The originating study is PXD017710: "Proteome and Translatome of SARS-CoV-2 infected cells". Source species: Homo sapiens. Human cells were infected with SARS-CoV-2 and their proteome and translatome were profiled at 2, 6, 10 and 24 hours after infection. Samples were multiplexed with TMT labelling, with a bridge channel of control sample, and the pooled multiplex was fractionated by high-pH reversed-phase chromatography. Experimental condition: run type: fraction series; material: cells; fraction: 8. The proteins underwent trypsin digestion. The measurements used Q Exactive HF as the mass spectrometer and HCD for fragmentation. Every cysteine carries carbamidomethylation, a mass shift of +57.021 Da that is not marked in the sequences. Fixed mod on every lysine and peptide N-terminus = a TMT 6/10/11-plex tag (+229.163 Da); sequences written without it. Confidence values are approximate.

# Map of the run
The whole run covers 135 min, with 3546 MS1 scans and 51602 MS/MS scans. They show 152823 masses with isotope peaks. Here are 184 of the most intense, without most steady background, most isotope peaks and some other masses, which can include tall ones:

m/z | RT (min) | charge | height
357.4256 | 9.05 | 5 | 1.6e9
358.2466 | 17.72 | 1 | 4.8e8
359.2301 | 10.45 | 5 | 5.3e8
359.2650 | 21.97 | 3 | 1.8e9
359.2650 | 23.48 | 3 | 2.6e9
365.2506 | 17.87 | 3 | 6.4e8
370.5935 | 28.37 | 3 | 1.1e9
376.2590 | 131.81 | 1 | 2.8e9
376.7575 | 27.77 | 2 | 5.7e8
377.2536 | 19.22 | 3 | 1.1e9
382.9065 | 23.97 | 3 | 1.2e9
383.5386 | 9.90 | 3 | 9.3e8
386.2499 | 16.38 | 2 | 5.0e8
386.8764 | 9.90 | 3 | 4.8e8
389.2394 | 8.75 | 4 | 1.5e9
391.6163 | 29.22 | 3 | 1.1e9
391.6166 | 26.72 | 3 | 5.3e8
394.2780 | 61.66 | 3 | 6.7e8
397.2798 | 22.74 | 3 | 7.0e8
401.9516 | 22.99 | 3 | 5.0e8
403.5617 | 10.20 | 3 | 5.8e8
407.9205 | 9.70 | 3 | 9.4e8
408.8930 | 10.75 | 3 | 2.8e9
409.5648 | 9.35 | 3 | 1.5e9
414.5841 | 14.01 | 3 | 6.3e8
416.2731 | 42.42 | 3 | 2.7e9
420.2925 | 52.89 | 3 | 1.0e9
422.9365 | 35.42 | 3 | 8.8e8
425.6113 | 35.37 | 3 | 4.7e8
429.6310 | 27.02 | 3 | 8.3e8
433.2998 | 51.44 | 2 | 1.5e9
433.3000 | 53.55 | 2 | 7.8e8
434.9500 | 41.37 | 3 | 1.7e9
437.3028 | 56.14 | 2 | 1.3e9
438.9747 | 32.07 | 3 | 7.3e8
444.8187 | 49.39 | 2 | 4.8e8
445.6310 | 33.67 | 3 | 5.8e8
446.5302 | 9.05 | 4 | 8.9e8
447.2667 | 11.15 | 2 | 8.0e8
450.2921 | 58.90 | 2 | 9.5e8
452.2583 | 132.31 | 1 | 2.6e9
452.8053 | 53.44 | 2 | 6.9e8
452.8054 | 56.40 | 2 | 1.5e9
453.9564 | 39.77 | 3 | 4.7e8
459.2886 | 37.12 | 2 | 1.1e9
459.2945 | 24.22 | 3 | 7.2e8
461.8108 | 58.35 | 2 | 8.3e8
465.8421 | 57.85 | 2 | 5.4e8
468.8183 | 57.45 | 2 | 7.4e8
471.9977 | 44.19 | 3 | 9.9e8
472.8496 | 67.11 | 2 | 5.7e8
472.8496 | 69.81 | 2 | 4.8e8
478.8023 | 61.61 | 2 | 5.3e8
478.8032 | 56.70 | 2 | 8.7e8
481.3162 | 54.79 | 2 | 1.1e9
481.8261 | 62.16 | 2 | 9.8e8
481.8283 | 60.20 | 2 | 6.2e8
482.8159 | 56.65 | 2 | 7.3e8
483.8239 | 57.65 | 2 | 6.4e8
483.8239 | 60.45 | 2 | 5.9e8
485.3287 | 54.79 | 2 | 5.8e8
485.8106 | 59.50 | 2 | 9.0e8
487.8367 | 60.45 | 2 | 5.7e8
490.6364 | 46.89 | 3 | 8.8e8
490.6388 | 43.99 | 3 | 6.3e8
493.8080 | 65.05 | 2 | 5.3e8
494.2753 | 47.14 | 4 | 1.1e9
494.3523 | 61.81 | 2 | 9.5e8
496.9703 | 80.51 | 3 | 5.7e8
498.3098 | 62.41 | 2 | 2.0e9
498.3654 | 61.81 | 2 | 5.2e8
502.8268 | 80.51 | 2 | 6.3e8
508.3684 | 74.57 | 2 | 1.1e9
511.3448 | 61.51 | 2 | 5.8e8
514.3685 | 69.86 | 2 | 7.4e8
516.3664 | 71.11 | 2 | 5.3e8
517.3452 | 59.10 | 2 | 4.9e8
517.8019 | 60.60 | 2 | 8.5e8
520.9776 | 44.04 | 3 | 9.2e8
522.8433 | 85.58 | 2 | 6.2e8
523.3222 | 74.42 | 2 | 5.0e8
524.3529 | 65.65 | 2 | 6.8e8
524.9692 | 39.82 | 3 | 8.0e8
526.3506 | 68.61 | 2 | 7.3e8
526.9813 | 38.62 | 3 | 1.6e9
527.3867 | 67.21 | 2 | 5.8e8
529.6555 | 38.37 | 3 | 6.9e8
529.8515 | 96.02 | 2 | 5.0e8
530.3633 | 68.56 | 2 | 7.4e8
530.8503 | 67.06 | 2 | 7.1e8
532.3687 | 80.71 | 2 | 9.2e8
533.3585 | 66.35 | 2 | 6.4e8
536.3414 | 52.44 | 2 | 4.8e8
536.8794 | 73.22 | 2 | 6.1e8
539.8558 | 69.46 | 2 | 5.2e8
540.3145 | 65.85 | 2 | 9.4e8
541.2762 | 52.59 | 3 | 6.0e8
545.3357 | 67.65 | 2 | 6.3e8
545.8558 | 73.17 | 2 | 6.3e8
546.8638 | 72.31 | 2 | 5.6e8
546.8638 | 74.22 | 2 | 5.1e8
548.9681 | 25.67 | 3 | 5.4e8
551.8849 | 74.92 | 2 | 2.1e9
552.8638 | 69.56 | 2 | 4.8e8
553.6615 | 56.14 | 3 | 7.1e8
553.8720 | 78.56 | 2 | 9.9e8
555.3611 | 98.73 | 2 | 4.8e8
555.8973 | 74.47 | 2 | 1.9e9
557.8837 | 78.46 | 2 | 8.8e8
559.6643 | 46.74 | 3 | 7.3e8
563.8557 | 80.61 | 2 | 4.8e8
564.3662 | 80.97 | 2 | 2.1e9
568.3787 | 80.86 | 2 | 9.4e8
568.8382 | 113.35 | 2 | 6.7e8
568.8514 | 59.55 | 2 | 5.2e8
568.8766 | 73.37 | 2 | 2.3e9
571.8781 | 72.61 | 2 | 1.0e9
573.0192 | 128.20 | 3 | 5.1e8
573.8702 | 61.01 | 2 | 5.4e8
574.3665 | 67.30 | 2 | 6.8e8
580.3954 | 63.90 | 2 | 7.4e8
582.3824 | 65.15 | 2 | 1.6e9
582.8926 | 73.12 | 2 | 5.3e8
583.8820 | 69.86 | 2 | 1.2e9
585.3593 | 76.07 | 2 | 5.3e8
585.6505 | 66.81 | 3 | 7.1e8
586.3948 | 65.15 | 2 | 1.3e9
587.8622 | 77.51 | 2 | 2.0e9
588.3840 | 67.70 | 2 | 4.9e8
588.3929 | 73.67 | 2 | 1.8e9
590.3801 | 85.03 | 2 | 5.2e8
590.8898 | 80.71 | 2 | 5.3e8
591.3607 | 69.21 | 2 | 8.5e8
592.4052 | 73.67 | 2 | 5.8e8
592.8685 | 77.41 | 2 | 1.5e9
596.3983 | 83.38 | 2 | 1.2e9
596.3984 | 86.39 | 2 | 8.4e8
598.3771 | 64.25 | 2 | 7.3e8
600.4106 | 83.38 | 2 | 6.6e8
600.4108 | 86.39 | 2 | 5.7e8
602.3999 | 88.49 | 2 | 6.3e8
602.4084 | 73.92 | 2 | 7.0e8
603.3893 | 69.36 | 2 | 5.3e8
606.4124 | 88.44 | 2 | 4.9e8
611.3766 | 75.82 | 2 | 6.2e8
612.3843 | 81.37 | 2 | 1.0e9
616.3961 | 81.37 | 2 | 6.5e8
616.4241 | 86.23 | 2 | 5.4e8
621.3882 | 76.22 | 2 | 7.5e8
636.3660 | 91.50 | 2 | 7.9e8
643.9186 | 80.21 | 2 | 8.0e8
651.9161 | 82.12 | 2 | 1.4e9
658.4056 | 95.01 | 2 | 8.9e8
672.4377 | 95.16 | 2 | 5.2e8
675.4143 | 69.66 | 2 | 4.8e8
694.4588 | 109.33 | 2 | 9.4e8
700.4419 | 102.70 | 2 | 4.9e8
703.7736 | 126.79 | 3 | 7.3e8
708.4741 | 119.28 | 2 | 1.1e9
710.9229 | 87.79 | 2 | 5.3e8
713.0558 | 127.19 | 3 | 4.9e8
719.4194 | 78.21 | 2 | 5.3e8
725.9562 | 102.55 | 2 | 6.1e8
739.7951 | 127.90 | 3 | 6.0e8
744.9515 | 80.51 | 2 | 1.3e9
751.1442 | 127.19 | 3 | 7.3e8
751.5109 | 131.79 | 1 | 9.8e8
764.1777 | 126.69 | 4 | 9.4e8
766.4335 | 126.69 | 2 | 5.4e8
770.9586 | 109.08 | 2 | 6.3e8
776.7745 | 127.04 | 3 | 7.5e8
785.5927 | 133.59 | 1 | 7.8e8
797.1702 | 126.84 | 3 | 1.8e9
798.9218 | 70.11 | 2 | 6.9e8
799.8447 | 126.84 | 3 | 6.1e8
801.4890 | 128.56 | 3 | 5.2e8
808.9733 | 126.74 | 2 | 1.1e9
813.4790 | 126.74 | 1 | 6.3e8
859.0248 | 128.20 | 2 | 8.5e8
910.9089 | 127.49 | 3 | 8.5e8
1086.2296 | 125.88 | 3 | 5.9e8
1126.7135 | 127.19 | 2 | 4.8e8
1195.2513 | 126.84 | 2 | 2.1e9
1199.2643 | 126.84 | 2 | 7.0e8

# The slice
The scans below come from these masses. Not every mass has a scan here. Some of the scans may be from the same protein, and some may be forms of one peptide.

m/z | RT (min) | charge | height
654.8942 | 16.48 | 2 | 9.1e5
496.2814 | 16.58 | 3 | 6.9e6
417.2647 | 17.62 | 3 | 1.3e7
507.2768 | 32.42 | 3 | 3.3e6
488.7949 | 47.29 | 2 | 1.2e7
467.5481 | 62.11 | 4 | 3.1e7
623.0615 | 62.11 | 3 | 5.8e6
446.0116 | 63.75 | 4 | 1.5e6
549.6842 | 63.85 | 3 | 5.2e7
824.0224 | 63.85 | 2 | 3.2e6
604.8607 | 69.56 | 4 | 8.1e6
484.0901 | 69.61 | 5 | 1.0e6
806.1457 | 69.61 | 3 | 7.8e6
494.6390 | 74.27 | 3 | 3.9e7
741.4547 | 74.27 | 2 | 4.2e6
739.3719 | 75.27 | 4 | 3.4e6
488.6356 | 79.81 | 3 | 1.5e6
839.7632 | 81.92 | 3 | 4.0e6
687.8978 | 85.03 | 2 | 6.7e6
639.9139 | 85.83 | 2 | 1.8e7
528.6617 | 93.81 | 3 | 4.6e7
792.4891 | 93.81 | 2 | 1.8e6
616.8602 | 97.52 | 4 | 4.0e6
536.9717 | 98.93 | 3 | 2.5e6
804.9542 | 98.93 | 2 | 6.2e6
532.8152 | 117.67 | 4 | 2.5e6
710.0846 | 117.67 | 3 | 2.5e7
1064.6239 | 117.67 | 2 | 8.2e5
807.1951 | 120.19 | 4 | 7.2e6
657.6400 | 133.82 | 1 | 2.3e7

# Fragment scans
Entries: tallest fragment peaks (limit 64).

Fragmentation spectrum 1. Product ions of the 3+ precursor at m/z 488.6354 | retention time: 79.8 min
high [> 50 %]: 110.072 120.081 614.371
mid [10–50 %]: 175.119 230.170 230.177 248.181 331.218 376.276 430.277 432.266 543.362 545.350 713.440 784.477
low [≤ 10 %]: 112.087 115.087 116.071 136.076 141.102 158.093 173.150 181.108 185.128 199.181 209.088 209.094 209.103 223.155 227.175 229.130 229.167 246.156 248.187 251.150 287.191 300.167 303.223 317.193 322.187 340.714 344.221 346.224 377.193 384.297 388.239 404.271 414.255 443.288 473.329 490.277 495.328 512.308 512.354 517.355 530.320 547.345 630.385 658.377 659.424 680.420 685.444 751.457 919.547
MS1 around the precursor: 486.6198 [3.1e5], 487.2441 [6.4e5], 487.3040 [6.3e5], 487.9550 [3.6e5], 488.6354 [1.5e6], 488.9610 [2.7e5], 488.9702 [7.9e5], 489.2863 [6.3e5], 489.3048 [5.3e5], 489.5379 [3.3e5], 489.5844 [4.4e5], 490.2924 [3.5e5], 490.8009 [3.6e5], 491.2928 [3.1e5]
Ion assignments: 175.119 = y1+ +R, 246.156 = y2+ +A, 317.193 = y3+ +A, 430.277 = y4+ +L, 543.362 = y5+ +L, 680.420 = y6+ +H, 340.714 = y6++, 751.457 = y7+ +A, 919.547 = y9+ +S[Dehydrated]V, 331.218 = b1+ +T, 432.266 = b2+ +T, 545.350 = b3+ +I, 614.371 = b4+ +S[Dehydrated], 713.440 = b5+ +V, 784.477 = b6+ +A, 158.093 = y1-NH3+, 229.130 = y2-NH3+, 300.167 = y3-NH3+, 414.255 = b2-H2O+, 303.223 = a1+, 404.271 = a2+, 517.355 = a3+, 685.444 = a5+, 181.108 = internal-AH-CO, 185.128 = internal-LA, 199.181 = internal-LL-CO, 209.103 = internal-AH, 223.155 = internal-HL-CO, 227.175 = internal-LL, 251.150 = internal-HL, 322.187 = internal-AHL, 377.193 = internal-S[Dehydrated]VAH, 110.072 = imm(H), 112.087 = imm(R-NH3), 230.170 = whole tag
Top hit: TTIS[Dehydrated]VAHLLAAR
Assignment confidence: fairly confident

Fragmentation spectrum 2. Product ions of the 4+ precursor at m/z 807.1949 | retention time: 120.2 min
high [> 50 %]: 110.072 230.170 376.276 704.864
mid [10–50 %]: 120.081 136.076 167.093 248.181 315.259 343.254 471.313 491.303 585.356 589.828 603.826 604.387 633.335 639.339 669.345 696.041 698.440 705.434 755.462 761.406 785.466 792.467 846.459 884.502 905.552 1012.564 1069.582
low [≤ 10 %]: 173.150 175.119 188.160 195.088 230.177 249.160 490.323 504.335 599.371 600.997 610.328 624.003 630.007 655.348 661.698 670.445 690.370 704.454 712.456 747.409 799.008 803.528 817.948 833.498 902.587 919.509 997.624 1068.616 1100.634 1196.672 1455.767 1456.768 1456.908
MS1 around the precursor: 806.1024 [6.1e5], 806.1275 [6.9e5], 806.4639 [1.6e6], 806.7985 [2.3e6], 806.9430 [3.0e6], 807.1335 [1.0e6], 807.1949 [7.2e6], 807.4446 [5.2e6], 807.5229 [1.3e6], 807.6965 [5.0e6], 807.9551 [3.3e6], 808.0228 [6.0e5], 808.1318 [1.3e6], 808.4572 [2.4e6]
Ion assignments: 376.276 = y1+ +K, 491.303 = y2+ +D, 604.387 = y3+ +L, 705.434 = y4+ +T, 792.467 = y5+ +S, 905.552 = y6+ +I, 1068.616 = y7+ +Y, 1196.672 = y9+ +GA, 343.254 = b1+ +I, 471.313 = b2+ +Q, 585.356 = b3+ +N, 698.440 = b4+ +I, 755.462 = b5+ +G, 884.502 = b6+ +E, 1012.564 = b7+ +Q, 1069.582 = b8+ +G, 603.826 = b9++ +H, 669.345 = b10++ +M, 704.864 = b11++ +A, 761.406 = b12++ +L, 817.948 = b13++ +L, 846.459 = b14++ +G, 610.328 = b15+++ +H, 639.339 = b16+++ +S, 696.041 = b18+++ +LG, 315.259 = a1+, 670.445 = a4+, 167.093 = internal-GH-CO, 195.088 = internal-GH, 110.072 = imm(H), 136.076 = imm(Y), 230.170 = whole tag
Top hit: IQNIGEQGHMALLGHSLGAYISTLDK isolated at M+1
Assignment confidence: confident

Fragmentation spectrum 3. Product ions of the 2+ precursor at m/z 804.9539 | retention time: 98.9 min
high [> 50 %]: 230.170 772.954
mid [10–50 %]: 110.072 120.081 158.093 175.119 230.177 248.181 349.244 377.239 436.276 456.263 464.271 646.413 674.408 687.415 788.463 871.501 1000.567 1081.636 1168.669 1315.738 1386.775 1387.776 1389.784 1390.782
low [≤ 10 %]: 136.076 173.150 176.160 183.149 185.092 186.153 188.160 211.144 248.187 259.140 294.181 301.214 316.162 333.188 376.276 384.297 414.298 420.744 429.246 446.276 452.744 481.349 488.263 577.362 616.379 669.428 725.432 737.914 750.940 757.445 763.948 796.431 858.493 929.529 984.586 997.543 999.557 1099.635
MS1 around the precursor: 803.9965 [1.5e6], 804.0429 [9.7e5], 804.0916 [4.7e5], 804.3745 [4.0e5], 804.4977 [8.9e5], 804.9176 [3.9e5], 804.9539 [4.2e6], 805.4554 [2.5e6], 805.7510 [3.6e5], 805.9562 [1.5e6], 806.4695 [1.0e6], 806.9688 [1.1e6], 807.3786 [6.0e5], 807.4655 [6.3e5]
Ion assignments: 175.119 = y1+ +R, 333.188 = y3+ +GT, 446.276 = y4+ +L, 616.379 = y6+ +AV, 687.415 = y7+ +A, 788.463 = y8+ +T, 377.239 = b1+ +F, 464.271 = b2+ +S, 674.408 = b4+ +PL, 158.093 = y1-NH3+, 259.140 = y2-NH3+, 316.162 = y3-NH3+, 429.246 = y4-NH3+, 871.501 = y9-CH4SO+, 984.586 = y10-CH4SO+, 1081.636 = y11-CH4SO+, 1168.669 = y12-CH4SO+, 757.445 = b5-CH4SO+, 858.493 = b6-CH4SO+, 929.529 = b7-CH4SO+, 1000.567 = b8-CH4SO+, 1099.635 = b9-CH4SO+, 1315.738 = b11-H2O+, 349.244 = a1+, 436.276 = a2+, 646.413 = a4+, 772.954 = p-CH4SO++, 120.081 = imm(F), 230.170 = whole tag
Top hit: FSPLM[Oxidation]TAAVLGTR
Assignment confidence: confident

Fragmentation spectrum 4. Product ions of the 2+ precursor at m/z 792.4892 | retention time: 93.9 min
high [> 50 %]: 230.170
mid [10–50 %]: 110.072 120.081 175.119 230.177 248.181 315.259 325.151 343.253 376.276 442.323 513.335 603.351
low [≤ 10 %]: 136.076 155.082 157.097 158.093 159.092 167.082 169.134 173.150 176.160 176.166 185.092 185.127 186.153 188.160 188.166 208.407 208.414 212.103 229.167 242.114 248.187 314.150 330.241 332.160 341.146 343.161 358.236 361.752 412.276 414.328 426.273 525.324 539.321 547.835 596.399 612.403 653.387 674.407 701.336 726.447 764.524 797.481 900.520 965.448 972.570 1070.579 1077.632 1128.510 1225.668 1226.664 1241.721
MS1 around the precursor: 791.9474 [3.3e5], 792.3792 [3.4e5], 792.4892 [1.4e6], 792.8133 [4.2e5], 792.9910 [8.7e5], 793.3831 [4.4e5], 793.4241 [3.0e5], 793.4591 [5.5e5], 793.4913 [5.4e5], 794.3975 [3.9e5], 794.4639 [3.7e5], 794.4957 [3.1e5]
Ion assignments: 376.276 = y1+ +K, 513.335 = y2+ +H, 612.403 = y3+ +V, 726.447 = y4+ +N, 797.481 = y5+ +A, 1241.721 = y9+, 343.253 = b1+ +L, 674.407 = b4+ +PSF, 972.570 = b7+ +LAN, 315.259 = a1+, 314.150 = internal-PSF-H2O, 332.160 = internal-PSF, 110.072 = imm(H), 120.081 = imm(F), 230.170 = whole tag
Top hit: LPSFLANVHK
Assignment confidence: confident

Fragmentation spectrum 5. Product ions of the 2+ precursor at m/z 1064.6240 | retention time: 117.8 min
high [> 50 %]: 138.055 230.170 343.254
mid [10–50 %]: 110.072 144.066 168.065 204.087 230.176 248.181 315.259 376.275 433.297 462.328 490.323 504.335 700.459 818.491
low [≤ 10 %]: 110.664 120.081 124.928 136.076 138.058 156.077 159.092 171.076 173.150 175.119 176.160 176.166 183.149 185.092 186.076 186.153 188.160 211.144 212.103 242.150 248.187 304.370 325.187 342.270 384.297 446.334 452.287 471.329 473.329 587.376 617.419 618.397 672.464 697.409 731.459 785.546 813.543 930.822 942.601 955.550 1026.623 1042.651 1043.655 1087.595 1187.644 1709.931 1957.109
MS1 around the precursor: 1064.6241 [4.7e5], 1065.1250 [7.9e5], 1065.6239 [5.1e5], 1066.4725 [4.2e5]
Ion assignments: 376.275 = y1+ +K, 433.297 = y2+ +G, 504.335 = y3+ +A, 617.419 = y4+ +L, 731.459 = y5+ +N, 818.491 = y6+ +S, 955.550 = y7+ +H, 1187.644 = y9+ +TM, 343.254 = b1+ +L, 490.323 = b2+ +F, 587.376 = b3+ +P, 700.459 = b4+ +L, 813.543 = b5+ +I, 1042.651 = b7+ +QT, 315.259 = a1+, 462.328 = a2+, 672.464 = a4+, 785.546 = a5+, 242.150 = internal-LAG, 452.287 = internal-PLIQ, 110.072 = imm(H), 120.081 = imm(F), 230.170 = whole tag, 1043.655 = b7+ 13C
Top hit: LFPLIQTMHSNLAGK
Assignment confidence: confident

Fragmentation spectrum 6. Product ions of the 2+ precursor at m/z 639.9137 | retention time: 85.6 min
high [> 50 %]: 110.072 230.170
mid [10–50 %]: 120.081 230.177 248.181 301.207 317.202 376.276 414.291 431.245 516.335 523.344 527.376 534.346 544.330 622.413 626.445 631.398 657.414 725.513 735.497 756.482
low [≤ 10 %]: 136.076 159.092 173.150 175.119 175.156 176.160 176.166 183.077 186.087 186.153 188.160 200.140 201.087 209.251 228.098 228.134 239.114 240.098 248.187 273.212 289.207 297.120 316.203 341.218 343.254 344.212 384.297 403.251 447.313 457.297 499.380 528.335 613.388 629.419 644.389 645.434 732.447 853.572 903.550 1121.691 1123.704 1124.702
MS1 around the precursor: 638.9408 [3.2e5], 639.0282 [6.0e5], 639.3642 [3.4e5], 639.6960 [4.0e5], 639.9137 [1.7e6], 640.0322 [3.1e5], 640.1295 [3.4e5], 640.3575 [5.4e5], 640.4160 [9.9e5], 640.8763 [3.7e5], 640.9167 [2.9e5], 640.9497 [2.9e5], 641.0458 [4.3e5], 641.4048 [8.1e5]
Ion assignments: 376.276 = y1+ +K, 523.344 = y2+ +F, 622.413 = y3+ +V, 735.497 = y4+ +L, 317.202 = b1+ +S, 431.245 = b2+ +N, 544.330 = b3+ +I, 657.414 = b4+ +L, 756.482 = b5+ +V, 903.550 = b6+ +F, 289.207 = a1+, 403.251 = a2+, 516.335 = a3+, 629.419 = a4+, 631.398 = p-NH3++, 341.218 = internal-NIL, 120.081 = imm(F), 230.170 = whole tag
Top hit: SNILVFK
Assignment confidence: confident

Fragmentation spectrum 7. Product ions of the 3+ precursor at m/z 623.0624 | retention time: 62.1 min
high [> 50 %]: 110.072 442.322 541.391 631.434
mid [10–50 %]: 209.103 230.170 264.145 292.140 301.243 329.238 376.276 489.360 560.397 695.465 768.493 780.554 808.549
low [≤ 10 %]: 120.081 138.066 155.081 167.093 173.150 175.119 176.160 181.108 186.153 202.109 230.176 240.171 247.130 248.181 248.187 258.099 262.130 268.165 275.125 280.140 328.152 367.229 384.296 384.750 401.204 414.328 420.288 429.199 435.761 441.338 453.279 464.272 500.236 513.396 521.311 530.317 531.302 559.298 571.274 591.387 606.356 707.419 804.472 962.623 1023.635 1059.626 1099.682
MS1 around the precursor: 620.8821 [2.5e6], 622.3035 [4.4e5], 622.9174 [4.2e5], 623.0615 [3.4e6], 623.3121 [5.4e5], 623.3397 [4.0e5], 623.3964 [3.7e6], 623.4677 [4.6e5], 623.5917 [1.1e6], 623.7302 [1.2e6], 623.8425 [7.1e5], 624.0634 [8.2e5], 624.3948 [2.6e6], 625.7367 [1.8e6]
Ion assignments: 376.276 = y1+ +K, 489.360 = y2+ +I, 560.397 = y3+ +A, 631.434 = y4+ +A, 768.493 = y5+ +H, 384.750 = y5++, 453.279 = y6++ +H, 1059.626 = y8+ +PG, 530.317 = y8++, 329.238 = b1+ +V, 442.322 = b2+ +L, 541.391 = b3+ +V, 695.465 = b5+ +PG, 808.549 = b6+ +I, 962.623 = b8+ +PG, 1099.682 = b9+ +H, 301.243 = a1+, 414.328 = a2+, 513.396 = a3+, 780.554 = a6+, 155.081 = internal-PG, 181.108 = internal-HA-CO, 209.103 = internal-HA, 247.130 = internal-HH-CO, 268.165 = internal-PGI, 275.125 = internal-HH, 280.140 = internal-HAA, 292.140 = internal-PGH, 429.199 = internal-PGHH, 500.236 = internal-PGHHA, 559.298 = internal-PGIPGH, 571.274 = internal-PGHHAA, 110.072 = imm(H), 230.170 = whole tag
Top hit: VLVPGIPGHHAAIK
Assignment confidence: confident

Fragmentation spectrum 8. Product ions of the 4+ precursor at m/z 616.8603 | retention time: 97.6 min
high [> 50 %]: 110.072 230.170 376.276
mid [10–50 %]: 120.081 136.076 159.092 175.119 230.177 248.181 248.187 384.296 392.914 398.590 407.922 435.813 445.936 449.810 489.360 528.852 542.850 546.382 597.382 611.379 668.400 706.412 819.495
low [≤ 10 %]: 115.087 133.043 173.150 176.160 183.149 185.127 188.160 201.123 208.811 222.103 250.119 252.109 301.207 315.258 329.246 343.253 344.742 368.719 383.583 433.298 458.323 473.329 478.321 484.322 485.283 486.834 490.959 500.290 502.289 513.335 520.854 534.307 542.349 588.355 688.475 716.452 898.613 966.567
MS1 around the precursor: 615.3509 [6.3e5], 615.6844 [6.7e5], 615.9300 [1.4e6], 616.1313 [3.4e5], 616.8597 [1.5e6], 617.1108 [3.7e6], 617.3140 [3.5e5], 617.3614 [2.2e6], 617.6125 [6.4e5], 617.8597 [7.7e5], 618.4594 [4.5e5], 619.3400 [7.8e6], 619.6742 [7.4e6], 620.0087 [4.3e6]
Ion assignments: 376.276 = y1+ +K, 489.360 = y2+ +L, 546.382 = y3+ +G, 706.412 = y4+ +C, 819.495 = y5+ +L, 966.567 = y6+ +F, 534.307 = y13++++, 688.475 = b2+ +TK, 344.742 = b2++, 898.613 = b4+ +PL, 449.810 = b4++, 542.850 = b5++ +W, 611.379 = b6++ +H, 407.922 = b6+++, 668.400 = b7++ +N, 445.936 = b7+++, 500.290 = b8+++ +Y, 252.109 = internal-HN, 110.072 = imm(H), 120.081 = imm(F), 133.043 = imm(C(cam)), 136.076 = imm(Y), 159.092 = imm(W), 230.170 = whole tag
Top hit: TKPLWHNYFLCGLK
Assignment confidence: confident

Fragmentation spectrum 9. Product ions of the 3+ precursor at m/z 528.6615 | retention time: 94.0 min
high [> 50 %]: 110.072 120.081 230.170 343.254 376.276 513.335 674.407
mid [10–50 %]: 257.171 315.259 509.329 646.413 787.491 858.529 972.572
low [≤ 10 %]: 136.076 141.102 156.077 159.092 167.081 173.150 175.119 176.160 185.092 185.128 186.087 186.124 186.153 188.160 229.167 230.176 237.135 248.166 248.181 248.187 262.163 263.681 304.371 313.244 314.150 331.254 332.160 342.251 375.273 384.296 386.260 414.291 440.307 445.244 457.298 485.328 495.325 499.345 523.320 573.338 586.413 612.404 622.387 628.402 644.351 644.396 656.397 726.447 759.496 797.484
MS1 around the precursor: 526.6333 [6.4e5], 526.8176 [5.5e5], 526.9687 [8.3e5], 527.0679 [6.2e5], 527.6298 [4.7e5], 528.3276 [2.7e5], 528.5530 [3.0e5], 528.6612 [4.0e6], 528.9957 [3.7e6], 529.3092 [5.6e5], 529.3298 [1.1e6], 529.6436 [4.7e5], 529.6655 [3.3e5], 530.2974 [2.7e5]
The same neutral mass as scan 4, in a different charge state and at about the same time. Shared peaks include scan 4's b1+, b4+, b7+, y1+, y2+, y3+, y4+ and y5+.
Ion assignments: 376.276 = y1+ +K, 513.335 = y2+ +H, 257.171 = y2++, 612.404 = y3+ +V, 726.447 = y4+ +N, 797.484 = y5+ +A, 343.254 = b1+ +L, 440.307 = b2+ +P, 674.407 = b4+ +SF, 787.491 = b5+ +L, 858.529 = b6+ +A, 972.572 = b7+ +N, 495.325 = y2-H2O+, 509.329 = b3-H2O+, 656.397 = b4-H2O+, 315.259 = a1+, 499.345 = a3+, 646.413 = a4+, 759.496 = a5+, 167.081 = internal-PS-H2O, 185.092 = internal-PS, 185.128 = internal-LA, 186.087 = internal-AN, 237.135 = internal-VH, 314.150 = internal-PSF-H2O, 332.160 = internal-PSF, 445.244 = internal-PSFL, 110.072 = imm(H), 120.081 = imm(F), 230.170 = whole tag
Top hit: LPSFLANVHK
Assignment confidence: confident

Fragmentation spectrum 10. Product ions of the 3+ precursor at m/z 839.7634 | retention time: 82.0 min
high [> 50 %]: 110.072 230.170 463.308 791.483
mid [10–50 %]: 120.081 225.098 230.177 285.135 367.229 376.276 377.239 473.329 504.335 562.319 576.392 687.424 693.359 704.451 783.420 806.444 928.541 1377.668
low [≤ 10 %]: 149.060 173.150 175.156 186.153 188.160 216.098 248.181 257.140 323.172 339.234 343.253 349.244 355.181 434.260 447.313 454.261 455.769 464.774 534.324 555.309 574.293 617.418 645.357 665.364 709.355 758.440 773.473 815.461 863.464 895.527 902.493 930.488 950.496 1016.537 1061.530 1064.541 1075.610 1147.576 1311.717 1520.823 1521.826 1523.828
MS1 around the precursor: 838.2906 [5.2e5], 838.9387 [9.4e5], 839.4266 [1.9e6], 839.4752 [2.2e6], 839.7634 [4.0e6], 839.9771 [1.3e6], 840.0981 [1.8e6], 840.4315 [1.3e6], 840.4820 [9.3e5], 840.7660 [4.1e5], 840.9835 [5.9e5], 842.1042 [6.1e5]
Ion assignments: no ion series assigned
Top hit: unknown
Some peaks fit a peptide that may have been co-isolated: HSTLDFMLGAK [z=2] - 376.276 = y1+, 447.313 = y2+, 454.261 = b2+, 504.335 = y3+, 555.309 = b3+, 617.418 = y4+, 783.420 = b5+, 895.527 = y6+, 930.488 = b6+, 1061.530 = b7+, 1311.717 = y10+

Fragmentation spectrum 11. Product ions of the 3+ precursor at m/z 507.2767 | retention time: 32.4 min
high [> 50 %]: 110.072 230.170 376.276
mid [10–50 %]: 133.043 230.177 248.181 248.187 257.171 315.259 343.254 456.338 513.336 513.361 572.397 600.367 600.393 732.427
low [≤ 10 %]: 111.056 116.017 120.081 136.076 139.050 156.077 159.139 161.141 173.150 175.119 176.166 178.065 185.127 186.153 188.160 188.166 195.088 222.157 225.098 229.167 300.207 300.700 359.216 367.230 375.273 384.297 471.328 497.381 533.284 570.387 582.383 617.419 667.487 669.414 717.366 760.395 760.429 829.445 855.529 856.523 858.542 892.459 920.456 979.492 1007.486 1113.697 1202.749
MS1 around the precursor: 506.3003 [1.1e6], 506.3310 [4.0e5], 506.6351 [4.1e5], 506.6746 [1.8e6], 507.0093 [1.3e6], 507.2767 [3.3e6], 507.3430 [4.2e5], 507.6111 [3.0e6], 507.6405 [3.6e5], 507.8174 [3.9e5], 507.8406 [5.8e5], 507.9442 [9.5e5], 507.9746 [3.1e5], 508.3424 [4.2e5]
Ion assignments: 376.276 = y1+ +K, 513.336 = y2+ +H, 257.171 = y2++, 600.367 = y3+ +S, 760.395 = y4+ +C, 343.254 = b1+ +L, 456.338 = b2+ +L, 513.361 = b3+ +G, 600.393 = b4+ +S, 760.429 = b5+ +C, 920.456 = b6+ +C, 1007.486 = b7+ +S, 582.383 = b4-H2O+, 315.259 = a1+, 572.397 = a4+, 732.427 = a5+, 892.459 = a6+, 979.492 = a7+, 225.098 = internal-SH, 110.072 = imm(H), 133.043 = imm(C(cam)), 230.170 = whole tag
Top hit: LLGSCCSHK
Assignment confidence: confident

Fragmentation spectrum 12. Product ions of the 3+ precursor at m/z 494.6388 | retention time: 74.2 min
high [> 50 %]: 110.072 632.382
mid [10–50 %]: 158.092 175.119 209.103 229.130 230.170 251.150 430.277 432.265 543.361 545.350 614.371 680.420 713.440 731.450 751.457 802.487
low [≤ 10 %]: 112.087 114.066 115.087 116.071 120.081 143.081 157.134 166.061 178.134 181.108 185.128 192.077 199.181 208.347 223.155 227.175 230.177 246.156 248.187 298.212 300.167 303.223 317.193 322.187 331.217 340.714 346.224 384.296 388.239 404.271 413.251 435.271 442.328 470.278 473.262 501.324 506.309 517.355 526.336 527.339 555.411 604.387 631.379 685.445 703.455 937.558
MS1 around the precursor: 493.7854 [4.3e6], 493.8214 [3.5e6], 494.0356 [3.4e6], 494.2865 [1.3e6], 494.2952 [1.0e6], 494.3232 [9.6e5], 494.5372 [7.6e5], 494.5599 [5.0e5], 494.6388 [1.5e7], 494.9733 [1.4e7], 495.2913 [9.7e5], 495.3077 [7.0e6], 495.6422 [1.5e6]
Against scan 1, the neutral mass is about 18.01 Da heavier. Shared peaks include that scan's y1+, y2+, y3+, y4+, y5+, y6+, y6++ and y7+. Shifted by that mass: that scan's b4+ to 632.382, b5+ to 731.450, b6+ to 802.487, y9+ to 937.558.
Ion assignments: 175.119 = y1+ +R, 246.156 = y2+ +A, 317.193 = y3+ +A, 430.277 = y4+ +L, 543.361 = y5+ +L, 680.420 = y6+ +H, 340.714 = y6++, 751.457 = y7+ +A, 937.558 = y9+ +SV, 331.217 = b1+ +T, 432.265 = b2+ +T, 545.350 = b3+ +I, 632.382 = b4+ +S, 731.450 = b5+ +V, 802.487 = b6+ +A, 470.278 = b7++ +H, 158.092 = y1-NH3+, 229.130 = y2-NH3+, 300.167 = y3-NH3+, 413.251 = y4-NH3+, 526.336 = y5-NH3+, 527.339 = b3-H2O+, 614.371 = b4-H2O+, 713.440 = b5-H2O+, 303.223 = a1+, 404.271 = a2+, 517.355 = a3+, 604.387 = a4+, 703.455 = a5+, 115.087 = internal-AA-CO, 143.081 = internal-AA, 157.134 = internal-LA-CO, 181.108 = internal-AH-CO, 185.128 = internal-LA, 199.181 = internal-LL-CO, 209.103 = internal-AH, 223.155 = internal-HL-CO, 227.175 = internal-LL, 251.150 = internal-HL, 298.212 = internal-LLA, 322.187 = internal-AHL, 435.271 = internal-AHLL, 110.072 = imm(H), 112.087 = imm(R-NH3), 230.170 = whole tag
Top hit: TTISVAHLLAAR
Assignment confidence: confident

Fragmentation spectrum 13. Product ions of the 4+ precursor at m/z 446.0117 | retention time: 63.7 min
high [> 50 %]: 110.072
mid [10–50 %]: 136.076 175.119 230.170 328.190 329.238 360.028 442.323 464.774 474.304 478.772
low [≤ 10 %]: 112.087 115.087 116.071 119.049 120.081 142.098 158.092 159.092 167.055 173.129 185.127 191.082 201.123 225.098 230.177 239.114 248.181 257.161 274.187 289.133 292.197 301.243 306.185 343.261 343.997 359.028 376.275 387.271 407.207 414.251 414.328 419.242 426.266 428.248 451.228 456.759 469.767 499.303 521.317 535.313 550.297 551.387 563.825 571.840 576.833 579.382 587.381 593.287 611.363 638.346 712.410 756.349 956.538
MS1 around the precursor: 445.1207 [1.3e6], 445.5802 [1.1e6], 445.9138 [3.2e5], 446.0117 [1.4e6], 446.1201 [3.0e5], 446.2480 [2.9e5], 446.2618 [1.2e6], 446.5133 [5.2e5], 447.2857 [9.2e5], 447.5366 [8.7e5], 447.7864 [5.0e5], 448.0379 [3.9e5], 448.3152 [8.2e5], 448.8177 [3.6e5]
Ion assignments: 175.119 = y1+ +R, 274.187 = y2+ +V, 387.271 = y3+ +I, 474.304 = y4+ +S, 611.363 = y5+ +H, 306.185 = y5++, 712.410 = y6+ +T, 328.190 = b4++, 428.248 = b6++ +LS, 956.538 = b7+ +T, 478.772 = b7++, 535.313 = b8++ +L, 158.092 = y1-NH3+, 257.161 = y2-NH3+, 426.266 = b2-NH3+, 638.346 = b4-NH3+, 419.242 = b6-H2O++, 469.767 = b7-H2O++, 576.833 = b9-H2O++, 173.129 = internal-LS-CO, 201.123 = internal-LS, 225.098 = internal-HS, 239.114 = internal-TH, 110.072 = imm(H), 112.087 = imm(R-NH3), 230.170 = whole tag
Top hit: GRPDLSTLTHSIVR
Assignment confidence: confident

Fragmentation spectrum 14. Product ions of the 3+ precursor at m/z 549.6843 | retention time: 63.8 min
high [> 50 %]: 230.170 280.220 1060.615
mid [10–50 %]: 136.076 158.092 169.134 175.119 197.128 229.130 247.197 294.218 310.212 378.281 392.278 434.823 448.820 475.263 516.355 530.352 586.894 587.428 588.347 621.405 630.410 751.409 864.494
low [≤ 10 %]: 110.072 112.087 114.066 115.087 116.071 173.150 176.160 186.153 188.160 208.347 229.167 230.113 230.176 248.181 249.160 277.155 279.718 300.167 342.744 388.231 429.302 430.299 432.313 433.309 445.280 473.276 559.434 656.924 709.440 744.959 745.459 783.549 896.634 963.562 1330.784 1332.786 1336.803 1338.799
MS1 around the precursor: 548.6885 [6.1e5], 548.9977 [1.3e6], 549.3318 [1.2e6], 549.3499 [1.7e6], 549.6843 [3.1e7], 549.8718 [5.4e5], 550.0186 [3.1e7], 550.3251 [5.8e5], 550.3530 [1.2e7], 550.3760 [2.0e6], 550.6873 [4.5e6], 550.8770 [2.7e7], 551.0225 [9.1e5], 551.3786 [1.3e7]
Ion assignments: 175.119 = y1+ +R, 388.231 = y4+ +AAA, 475.263 = y5+ +S, 588.347 = y6+ +L, 751.409 = y7+ +Y, 864.494 = y8+ +I, 963.562 = y9+ +V, 1060.615 = y10+ +P, 587.428 = b1+ +K, 294.218 = b1++, 342.744 = b2++ +P, 783.549 = b3+ +V, 392.278 = b3++, 896.634 = b4+ +I, 448.820 = b4++, 530.352 = b5++ +Y, 586.894 = b6++ +L, 630.410 = b7++ +S, 158.092 = y1-NH3+, 229.130 = y2-NH3+, 300.167 = y3-NH3+, 473.276 = y9-H2O++, 621.405 = b7-H2O++, 656.924 = b8-H2O++, 559.434 = a1+, 169.134 = internal-PV-CO, 197.128 = internal-PV, 230.113 = internal-SAA, 249.160 = internal-IY-CO, 277.155 = internal-IY, 310.212 = internal-PVI, 112.087 = imm(R-NH3), 136.076 = imm(Y), 230.170 = whole tag
Top hit: KPVIYLSAAAR
Assignment confidence: confident

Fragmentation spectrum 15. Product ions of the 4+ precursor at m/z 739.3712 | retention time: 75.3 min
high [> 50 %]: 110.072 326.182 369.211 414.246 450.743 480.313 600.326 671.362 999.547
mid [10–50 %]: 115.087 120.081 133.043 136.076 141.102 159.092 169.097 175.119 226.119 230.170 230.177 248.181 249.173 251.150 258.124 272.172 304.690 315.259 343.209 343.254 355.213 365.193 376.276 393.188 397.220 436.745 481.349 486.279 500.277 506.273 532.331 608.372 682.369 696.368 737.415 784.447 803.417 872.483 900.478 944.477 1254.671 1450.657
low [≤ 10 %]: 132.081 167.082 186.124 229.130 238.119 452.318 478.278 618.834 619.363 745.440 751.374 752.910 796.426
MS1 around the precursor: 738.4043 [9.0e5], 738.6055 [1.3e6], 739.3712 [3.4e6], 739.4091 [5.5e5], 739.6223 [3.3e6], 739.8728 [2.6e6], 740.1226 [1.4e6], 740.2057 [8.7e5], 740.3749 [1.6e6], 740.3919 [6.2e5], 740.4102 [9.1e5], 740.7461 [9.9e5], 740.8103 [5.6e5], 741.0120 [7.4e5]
Ion assignments: 175.119 = y1+ +R, 343.209 = y3+ +PA, 414.246 = y4+ +A, 600.326 = y5+ +W, 671.362 = y6+ +A, 784.447 = y7+ +L, 944.477 = y8+ +C, 1450.657 = y13+, 343.254 = b1+ +L, 480.313 = b2+ +H, 608.372 = b3+ +Q, 304.690 = b3++, 737.415 = b4+ +E, 369.211 = b4++, 900.478 = b5+ +Y, 450.743 = b5++, 999.547 = b6+ +V, 500.277 = b6++, 1254.671 = b9+ +PSA, 696.368 = b10++ +H, 752.910 = b11++ +L, 796.426 = b12++ +S, 229.130 = y2-NH3+, 326.182 = y3-NH3+, 397.220 = y4-NH3+, 618.834 = b9-H2O++, 315.259 = a1+, 452.318 = a2+, 872.483 = a5+, 141.102 = internal-AP-CO, 169.097 = internal-AP, 251.150 = internal-HL, 258.124 = internal-AW, 393.188 = internal-PSAH, 506.273 = internal-PSAHL, 110.072 = imm(H), 133.043 = imm(C(cam)), 136.076 = imm(Y), 159.092 = imm(W), 230.170 = whole tag
Top hit: LHQEYVPSAHLSGTCTCLAWAPAR
Assignment confidence: confident

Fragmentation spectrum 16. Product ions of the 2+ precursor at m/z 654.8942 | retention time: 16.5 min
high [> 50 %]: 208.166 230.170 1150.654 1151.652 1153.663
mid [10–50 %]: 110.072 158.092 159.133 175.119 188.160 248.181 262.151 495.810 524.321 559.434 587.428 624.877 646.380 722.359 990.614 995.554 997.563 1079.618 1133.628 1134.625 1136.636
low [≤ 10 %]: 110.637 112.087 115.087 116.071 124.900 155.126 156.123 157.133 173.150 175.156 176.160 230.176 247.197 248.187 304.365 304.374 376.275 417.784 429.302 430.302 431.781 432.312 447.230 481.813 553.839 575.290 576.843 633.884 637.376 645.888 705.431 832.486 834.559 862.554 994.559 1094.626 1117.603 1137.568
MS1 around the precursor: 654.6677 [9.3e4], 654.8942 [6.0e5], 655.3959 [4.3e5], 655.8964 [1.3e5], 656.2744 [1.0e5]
Ion assignments: 175.119 = y1+ +R, 262.151 = y2+ +S, 447.230 = y4+ +QG, 575.290 = y6+ +GA, 722.359 = y7+ +F, 587.428 = b1+ +K, 862.554 = b4+ +FGA, 431.781 = b4++, 990.614 = b5+ +Q, 495.810 = b5++, 524.321 = b6++ +G, 158.092 = y1-NH3+, 559.434 = a1+, 834.559 = a4+, 645.888 = p-H2O++, 646.380 = p-NH3++, 112.087 = imm(R-NH3), 230.170 = whole tag
Top hit: KFGAQGSR
Assignment confidence: confident

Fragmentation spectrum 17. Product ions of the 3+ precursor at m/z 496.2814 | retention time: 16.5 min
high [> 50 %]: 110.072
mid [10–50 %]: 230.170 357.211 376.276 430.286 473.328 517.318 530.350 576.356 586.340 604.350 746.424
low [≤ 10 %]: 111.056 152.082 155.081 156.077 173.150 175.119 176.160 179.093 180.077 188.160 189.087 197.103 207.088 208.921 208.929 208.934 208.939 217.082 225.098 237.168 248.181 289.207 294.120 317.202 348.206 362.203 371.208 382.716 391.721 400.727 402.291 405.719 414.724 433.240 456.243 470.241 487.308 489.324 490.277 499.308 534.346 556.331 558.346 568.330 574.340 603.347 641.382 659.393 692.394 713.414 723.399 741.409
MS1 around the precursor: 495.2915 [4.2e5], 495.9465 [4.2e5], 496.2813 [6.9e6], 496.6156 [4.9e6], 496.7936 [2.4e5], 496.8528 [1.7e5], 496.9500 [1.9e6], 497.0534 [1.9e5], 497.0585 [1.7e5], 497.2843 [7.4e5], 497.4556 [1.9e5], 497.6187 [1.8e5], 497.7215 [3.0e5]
Ion assignments: 376.276 = y1+ +K, 473.328 = y2+ +P, 237.168 = y2++, 530.350 = y3+ +G, 659.393 = y4+ +E, 746.424 = y5+ +S, 317.202 = b1+ +S, 430.286 = b2+ +L, 517.318 = b3+ +S, 604.350 = b4+ +S, 741.409 = b5+ +H, 371.208 = b5++, 414.724 = b6++ +S, 641.382 = y4-H2O+, 433.240 = y6-H2O++, 499.308 = b3-H2O+, 586.340 = b4-H2O+, 723.399 = b5-H2O+, 362.203 = b5-H2O++, 405.719 = b6-H2O++, 470.241 = b7-H2O++, 289.207 = a1+, 402.291 = a2+, 489.324 = a3+, 576.356 = a4+, 713.414 = a5+, 490.277 = p-H2O+++, 155.081 = internal-GP, 189.087 = internal-SE-CO, 197.103 = internal-SH-CO, 207.088 = internal-SH-H2O, 217.082 = internal-SE, 225.098 = internal-SH, 110.072 = imm(H), 230.170 = whole tag
Top hit: SLSSHSEGPK
Assignment confidence: confident

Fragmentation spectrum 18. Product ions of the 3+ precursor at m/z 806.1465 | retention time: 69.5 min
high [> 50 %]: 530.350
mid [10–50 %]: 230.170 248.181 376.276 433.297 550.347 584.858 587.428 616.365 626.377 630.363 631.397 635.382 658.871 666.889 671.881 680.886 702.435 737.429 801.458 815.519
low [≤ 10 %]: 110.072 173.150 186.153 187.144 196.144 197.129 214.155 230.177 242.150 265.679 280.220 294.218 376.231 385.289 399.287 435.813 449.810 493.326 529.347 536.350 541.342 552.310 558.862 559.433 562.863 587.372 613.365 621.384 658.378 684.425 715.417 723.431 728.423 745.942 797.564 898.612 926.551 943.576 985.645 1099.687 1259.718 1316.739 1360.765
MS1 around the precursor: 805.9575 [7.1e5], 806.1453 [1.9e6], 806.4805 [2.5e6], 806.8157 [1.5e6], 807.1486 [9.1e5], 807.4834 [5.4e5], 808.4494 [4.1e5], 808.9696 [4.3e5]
Ion assignments: 376.276 = y1+ +K, 433.297 = y2+ +G, 530.350 = y3+ +P, 265.679 = y3++, 631.397 = y4+ +T, 702.435 = y5+ +A, 815.519 = y6+ +I, 943.576 = y7+ +Q, 587.428 = b1+ +K, 294.218 = b1++, 797.564 = b3+ +PL, 399.287 = b3++, 898.612 = b4+ +T, 449.810 = b4++, 985.645 = b5+ +S, 493.326 = b5++, 1099.687 = b6+ +N, 550.347 = b6++, 1259.718 = b7+ +C, 630.363 = b7++, 1360.765 = b8+ +T, 680.886 = b8++, 737.429 = b9++ +I, 801.458 = b10++ +Q, 684.425 = y5-H2O+, 926.551 = y7-NH3+, 541.342 = b6-H2O++, 671.881 = b8-H2O++, 728.423 = b9-H2O++, 559.433 = a1+, 214.155 = internal-IQ-CO, 242.150 = internal-IQ, 230.170 = whole tag
Top hit: KPLTSNCTIQIATPGK
Assignment confidence: confident

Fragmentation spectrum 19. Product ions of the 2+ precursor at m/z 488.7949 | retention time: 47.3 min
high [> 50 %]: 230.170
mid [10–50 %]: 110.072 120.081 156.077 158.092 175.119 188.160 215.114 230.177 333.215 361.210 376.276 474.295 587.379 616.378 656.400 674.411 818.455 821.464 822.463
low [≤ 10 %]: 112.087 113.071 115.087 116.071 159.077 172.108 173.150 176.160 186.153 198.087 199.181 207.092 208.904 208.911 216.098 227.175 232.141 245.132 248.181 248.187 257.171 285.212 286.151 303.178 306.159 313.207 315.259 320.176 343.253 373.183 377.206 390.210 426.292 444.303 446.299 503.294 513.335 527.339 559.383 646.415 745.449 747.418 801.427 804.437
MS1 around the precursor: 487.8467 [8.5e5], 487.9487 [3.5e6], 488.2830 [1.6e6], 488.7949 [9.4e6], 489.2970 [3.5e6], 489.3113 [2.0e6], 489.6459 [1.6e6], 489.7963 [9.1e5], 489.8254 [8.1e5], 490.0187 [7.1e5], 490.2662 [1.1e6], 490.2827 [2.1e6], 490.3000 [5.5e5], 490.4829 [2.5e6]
Ion assignments: 175.119 = y1+ +R, 232.141 = y2+ +G, 303.178 = y3+ +A, 390.210 = y4+ +S, 503.294 = y5+ +L, 616.378 = y6+ +L, 361.210 = b1+ +M, 474.295 = b2+ +L, 587.379 = b3+ +L, 674.411 = b4+ +S, 745.449 = b5+ +A, 158.092 = y1-NH3+, 215.114 = y2-NH3+, 286.151 = y3-NH3+, 373.183 = y4-NH3+, 656.400 = b4-H2O+, 333.215 = a1+, 446.299 = a2+, 559.383 = a3+, 646.415 = a4+, 198.087 = internal-SAG-H2O, 216.098 = internal-SAG, 112.087 = imm(R-NH3), 230.170 = whole tag
Top hit: MLLSAGR
Assignment confidence: confident

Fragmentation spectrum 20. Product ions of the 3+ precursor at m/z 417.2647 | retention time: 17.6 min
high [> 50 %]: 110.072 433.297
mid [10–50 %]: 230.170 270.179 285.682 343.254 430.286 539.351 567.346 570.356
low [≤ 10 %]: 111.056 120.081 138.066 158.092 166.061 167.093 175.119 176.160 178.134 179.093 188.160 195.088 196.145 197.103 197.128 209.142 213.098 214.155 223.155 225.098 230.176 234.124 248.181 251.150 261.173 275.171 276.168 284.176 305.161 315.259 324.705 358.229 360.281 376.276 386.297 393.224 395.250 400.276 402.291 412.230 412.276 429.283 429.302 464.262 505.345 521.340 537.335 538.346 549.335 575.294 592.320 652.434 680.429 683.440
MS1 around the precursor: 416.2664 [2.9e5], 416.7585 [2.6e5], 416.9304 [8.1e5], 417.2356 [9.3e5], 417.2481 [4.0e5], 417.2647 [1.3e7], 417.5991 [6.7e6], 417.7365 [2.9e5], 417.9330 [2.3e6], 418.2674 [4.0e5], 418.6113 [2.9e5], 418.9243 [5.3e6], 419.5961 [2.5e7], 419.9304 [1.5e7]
Ion assignments: 376.276 = y1+ +K, 433.297 = y2+ +G, 570.356 = y3+ +H, 285.682 = y3++, 683.440 = y4+ +L, 343.254 = b1+ +L, 430.286 = b2+ +S, 567.346 = b3+ +H, 284.176 = b3++, 680.429 = b4+ +L, 412.276 = b2-H2O+, 549.335 = b3-H2O+, 275.171 = b3-H2O++, 315.259 = a1+, 402.291 = a2+, 539.351 = a3+, 652.434 = a4+, 167.093 = internal-HG-CO, 195.088 = internal-HG, 197.103 = internal-SH-CO, 223.155 = internal-HL-CO, 225.098 = internal-SH, 251.150 = internal-HL, 110.072 = imm(H), 230.170 = whole tag
Top hit: LSHLHGK
Assignment confidence: confident

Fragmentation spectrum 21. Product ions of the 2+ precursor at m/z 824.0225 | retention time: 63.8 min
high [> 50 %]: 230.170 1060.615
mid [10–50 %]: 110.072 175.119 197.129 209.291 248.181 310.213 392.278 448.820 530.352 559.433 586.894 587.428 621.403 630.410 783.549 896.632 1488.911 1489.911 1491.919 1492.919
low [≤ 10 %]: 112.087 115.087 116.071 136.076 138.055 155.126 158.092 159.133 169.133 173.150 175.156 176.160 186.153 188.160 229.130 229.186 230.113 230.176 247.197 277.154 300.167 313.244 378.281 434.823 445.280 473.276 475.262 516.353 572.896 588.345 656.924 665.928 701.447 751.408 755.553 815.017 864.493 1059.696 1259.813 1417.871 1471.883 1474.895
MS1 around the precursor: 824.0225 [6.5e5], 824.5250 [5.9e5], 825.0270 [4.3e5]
The same neutral mass as scan 14, at another charge and at about the same time. The peaks in common include scan 14's b6++, b7++, y1+, y5+, y6+, y7+, y8+ and y10+.
Ion assignments: 175.119 = y1+ +R, 475.262 = y5+, 588.345 = y6+ +L, 751.408 = y7+ +Y, 864.493 = y8+ +I, 1060.615 = y10+ +PV, 587.428 = b1+ +K, 783.549 = b3+ +PV, 896.632 = b4+ +I, 1059.696 = b5+ +Y, 530.352 = b5++, 586.894 = b6++ +L, 1259.813 = b7+ +S, 630.410 = b7++, 665.928 = b8++ +A, 701.447 = b9++ +A, 158.092 = y1-NH3+, 229.130 = y2-NH3+, 300.167 = y3-NH3+, 473.276 = y9-H2O++, 621.403 = b7-H2O++, 656.924 = b8-H2O++, 559.433 = a1+, 755.553 = a3+, 815.017 = p-H2O++, 169.133 = internal-PV-CO, 197.129 = internal-PV, 230.113 = internal-SAA, 277.154 = internal-IY, 310.213 = internal-PVI, 112.087 = imm(R-NH3), 136.076 = imm(Y), 230.170 = whole tag
Top hit: KPVIYLSAAAR
Assignment confidence: confident

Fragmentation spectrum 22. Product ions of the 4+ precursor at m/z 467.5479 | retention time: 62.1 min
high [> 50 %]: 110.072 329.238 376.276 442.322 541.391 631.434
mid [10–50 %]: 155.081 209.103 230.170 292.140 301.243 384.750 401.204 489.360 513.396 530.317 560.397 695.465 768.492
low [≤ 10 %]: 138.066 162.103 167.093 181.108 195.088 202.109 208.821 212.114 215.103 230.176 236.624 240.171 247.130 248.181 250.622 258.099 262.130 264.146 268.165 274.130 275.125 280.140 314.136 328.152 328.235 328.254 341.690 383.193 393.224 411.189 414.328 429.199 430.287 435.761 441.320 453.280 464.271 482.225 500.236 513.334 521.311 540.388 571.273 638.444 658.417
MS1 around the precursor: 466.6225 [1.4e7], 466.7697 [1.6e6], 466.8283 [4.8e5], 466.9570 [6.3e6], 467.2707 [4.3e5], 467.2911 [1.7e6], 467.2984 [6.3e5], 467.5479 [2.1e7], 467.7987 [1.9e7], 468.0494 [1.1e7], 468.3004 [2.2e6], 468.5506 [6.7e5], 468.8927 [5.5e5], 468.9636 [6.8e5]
The same neutral mass as scan 7, at another charge and at about the same time. The peaks in common include scan 7's y1+, y2+, y3+, y4+, y5+, y5++, y6++ and y8++.
Ion assignments: 376.276 = y1+ +K, 489.360 = y2+ +I, 560.397 = y3+ +A, 631.434 = y4+ +A, 768.492 = y5+ +H, 384.750 = y5++, 453.280 = y6++ +H, 530.317 = y8++ +PG, 329.238 = b1+ +V, 442.322 = b2+ +L, 541.391 = b3+ +V, 638.444 = b4+ +P, 695.465 = b5+ +G, 301.243 = a1+, 414.328 = a2+, 513.396 = a3+, 155.081 = internal-PG, 167.093 = internal-GH-CO, 181.108 = internal-HA-CO, 195.088 = internal-GH, 209.103 = internal-HA, 247.130 = internal-HH-CO, 268.165 = internal-PGI, 275.125 = internal-HH, 280.140 = internal-HAA, 292.140 = internal-PGH, 393.224 = internal-HAAI, 429.199 = internal-PGHH, 500.236 = internal-PGHHA, 571.273 = internal-PGHHAA, 110.072 = imm(H), 230.170 = whole tag
Top hit: VLVPGIPGHHAAIK
Assignment confidence: confident

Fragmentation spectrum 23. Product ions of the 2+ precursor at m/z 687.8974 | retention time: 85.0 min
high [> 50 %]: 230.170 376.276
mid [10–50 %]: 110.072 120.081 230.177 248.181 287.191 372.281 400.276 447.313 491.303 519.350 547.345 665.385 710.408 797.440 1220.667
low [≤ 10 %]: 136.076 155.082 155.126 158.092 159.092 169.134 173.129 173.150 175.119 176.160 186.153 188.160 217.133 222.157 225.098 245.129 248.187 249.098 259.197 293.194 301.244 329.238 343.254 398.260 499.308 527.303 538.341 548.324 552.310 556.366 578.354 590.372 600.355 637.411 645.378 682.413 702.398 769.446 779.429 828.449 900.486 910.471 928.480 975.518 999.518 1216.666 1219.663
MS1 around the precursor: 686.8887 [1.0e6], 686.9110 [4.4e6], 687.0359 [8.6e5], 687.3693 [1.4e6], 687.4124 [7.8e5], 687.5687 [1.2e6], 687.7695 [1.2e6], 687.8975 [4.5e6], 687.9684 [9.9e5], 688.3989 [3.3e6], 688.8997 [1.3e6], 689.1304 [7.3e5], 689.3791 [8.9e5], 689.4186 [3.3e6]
Ion assignments: 376.276 = y1+ +K, 447.313 = y2+ +A, 578.354 = y3+ +M, 665.385 = y4+ +S, 828.449 = y5+ +Y, 975.518 = y6+ +F, 287.191 = b1+ +G, 400.276 = b2+ +L, 547.345 = b3+ +F, 710.408 = b4+ +Y, 797.440 = b5+ +S, 928.480 = b6+ +M, 999.518 = b7+ +A, 779.429 = b5-H2O+, 910.471 = b6-H2O+, 259.197 = a1+, 372.281 = a2+, 519.350 = a3+, 682.413 = a4+, 769.446 = a5+, 900.486 = a6+, 120.081 = imm(F), 136.076 = imm(Y), 230.170 = whole tag
Top hit: GLFYSMAK
Assignment confidence: confident

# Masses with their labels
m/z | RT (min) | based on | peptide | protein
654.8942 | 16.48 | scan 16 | KFGAQGSR | GALK2
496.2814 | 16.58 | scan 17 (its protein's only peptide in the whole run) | SLSSHSEGPK | LMTK2 (rests on one peptide)
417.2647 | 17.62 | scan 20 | LSHLHGK | WDR43
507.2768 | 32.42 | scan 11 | LLGSCCSHK | HIRIP3
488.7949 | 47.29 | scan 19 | MLLSAGR | WDR43
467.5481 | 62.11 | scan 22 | VLVPGIPGHHAAIK | WDR43
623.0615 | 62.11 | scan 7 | VLVPGIPGHHAAIK | WDR43
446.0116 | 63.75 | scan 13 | GRPDLSTLTHSIVR | HIRIP3
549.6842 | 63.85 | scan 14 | KPVIYLSAAAR | PDXDC1 (or a close relative)
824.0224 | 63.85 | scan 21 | KPVIYLSAAAR | PDXDC1 (or a close relative)
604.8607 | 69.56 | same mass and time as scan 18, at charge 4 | KPLTSNCTIQIATPGK | WDR43
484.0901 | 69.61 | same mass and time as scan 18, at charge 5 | KPLTSNCTIQIATPGK | WDR43
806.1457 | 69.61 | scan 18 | KPLTSNCTIQIATPGK | WDR43
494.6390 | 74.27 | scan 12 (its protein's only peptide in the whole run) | TTISVAHLLAAR | FAM98A (rests on one peptide)
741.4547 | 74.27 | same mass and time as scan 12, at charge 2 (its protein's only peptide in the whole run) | TTISVAHLLAAR | FAM98A (rests on one peptide)
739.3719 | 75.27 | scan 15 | LHQEYVPSAHLSGTCTCLAWAPAR | WDR43
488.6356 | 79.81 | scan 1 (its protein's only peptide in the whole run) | TTIS[Dehydrated]VAHLLAAR | FAM98A (rests on one peptide)
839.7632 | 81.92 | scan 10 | unknown | -
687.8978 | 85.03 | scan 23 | GLFYSMAK | ABCC1
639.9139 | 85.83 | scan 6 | SNILVFK | HSPA14
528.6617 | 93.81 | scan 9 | LPSFLANVHK | GALK2
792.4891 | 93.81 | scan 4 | LPSFLANVHK | GALK2
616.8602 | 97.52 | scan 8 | TKPLWHNYFLCGLK | GALK2
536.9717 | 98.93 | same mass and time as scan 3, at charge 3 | FSPLM[Oxidation]TAAVLGTR | PDXDC1
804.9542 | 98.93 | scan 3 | FSPLM[Oxidation]TAAVLGTR | PDXDC1
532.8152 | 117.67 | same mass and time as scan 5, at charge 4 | LFPLIQTMHSNLAGK | PABPC4
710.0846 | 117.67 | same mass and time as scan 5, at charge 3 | LFPLIQTMHSNLAGK | PABPC4
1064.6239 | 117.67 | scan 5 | LFPLIQTMHSNLAGK | PABPC4
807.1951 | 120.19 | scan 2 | IQNIGEQGHMALLGHSLGAYISTLDK isolated at M+1 | PDXDC1
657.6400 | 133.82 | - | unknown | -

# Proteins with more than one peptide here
- Scans 2, 3, 14 and 21: 3 peptides of Pyridoxal-dependent decarboxylase domain-containing protein 1 (PDXDC1, Q6P996). These scans cover residues 82-107, 173-183 and 459-471 of its 788 residues. 1 of the peptides could also come from a close relative.
- Scans 4, 8, 9 and 16: 3 peptides of N-acetylgalactosamine kinase (GALK2, Q01415). These scans cover residues 103-116, 391-398 and 417-426 of its 458 residues.
- Scans 7, 15, 18, 19, 20 and 22: 5 peptides of WD repeat-containing protein 43 (WDR43, Q15061). These scans cover residues 48-71, 182-188, 309-324, 403-416 and 565-571 of its 677 residues.
- Scans 11 and 13: 2 peptides of HIRA-interacting protein 3 (HIRIP3, Q9BW71). These scans cover residues 17-30 and 445-453 of its 556 residues.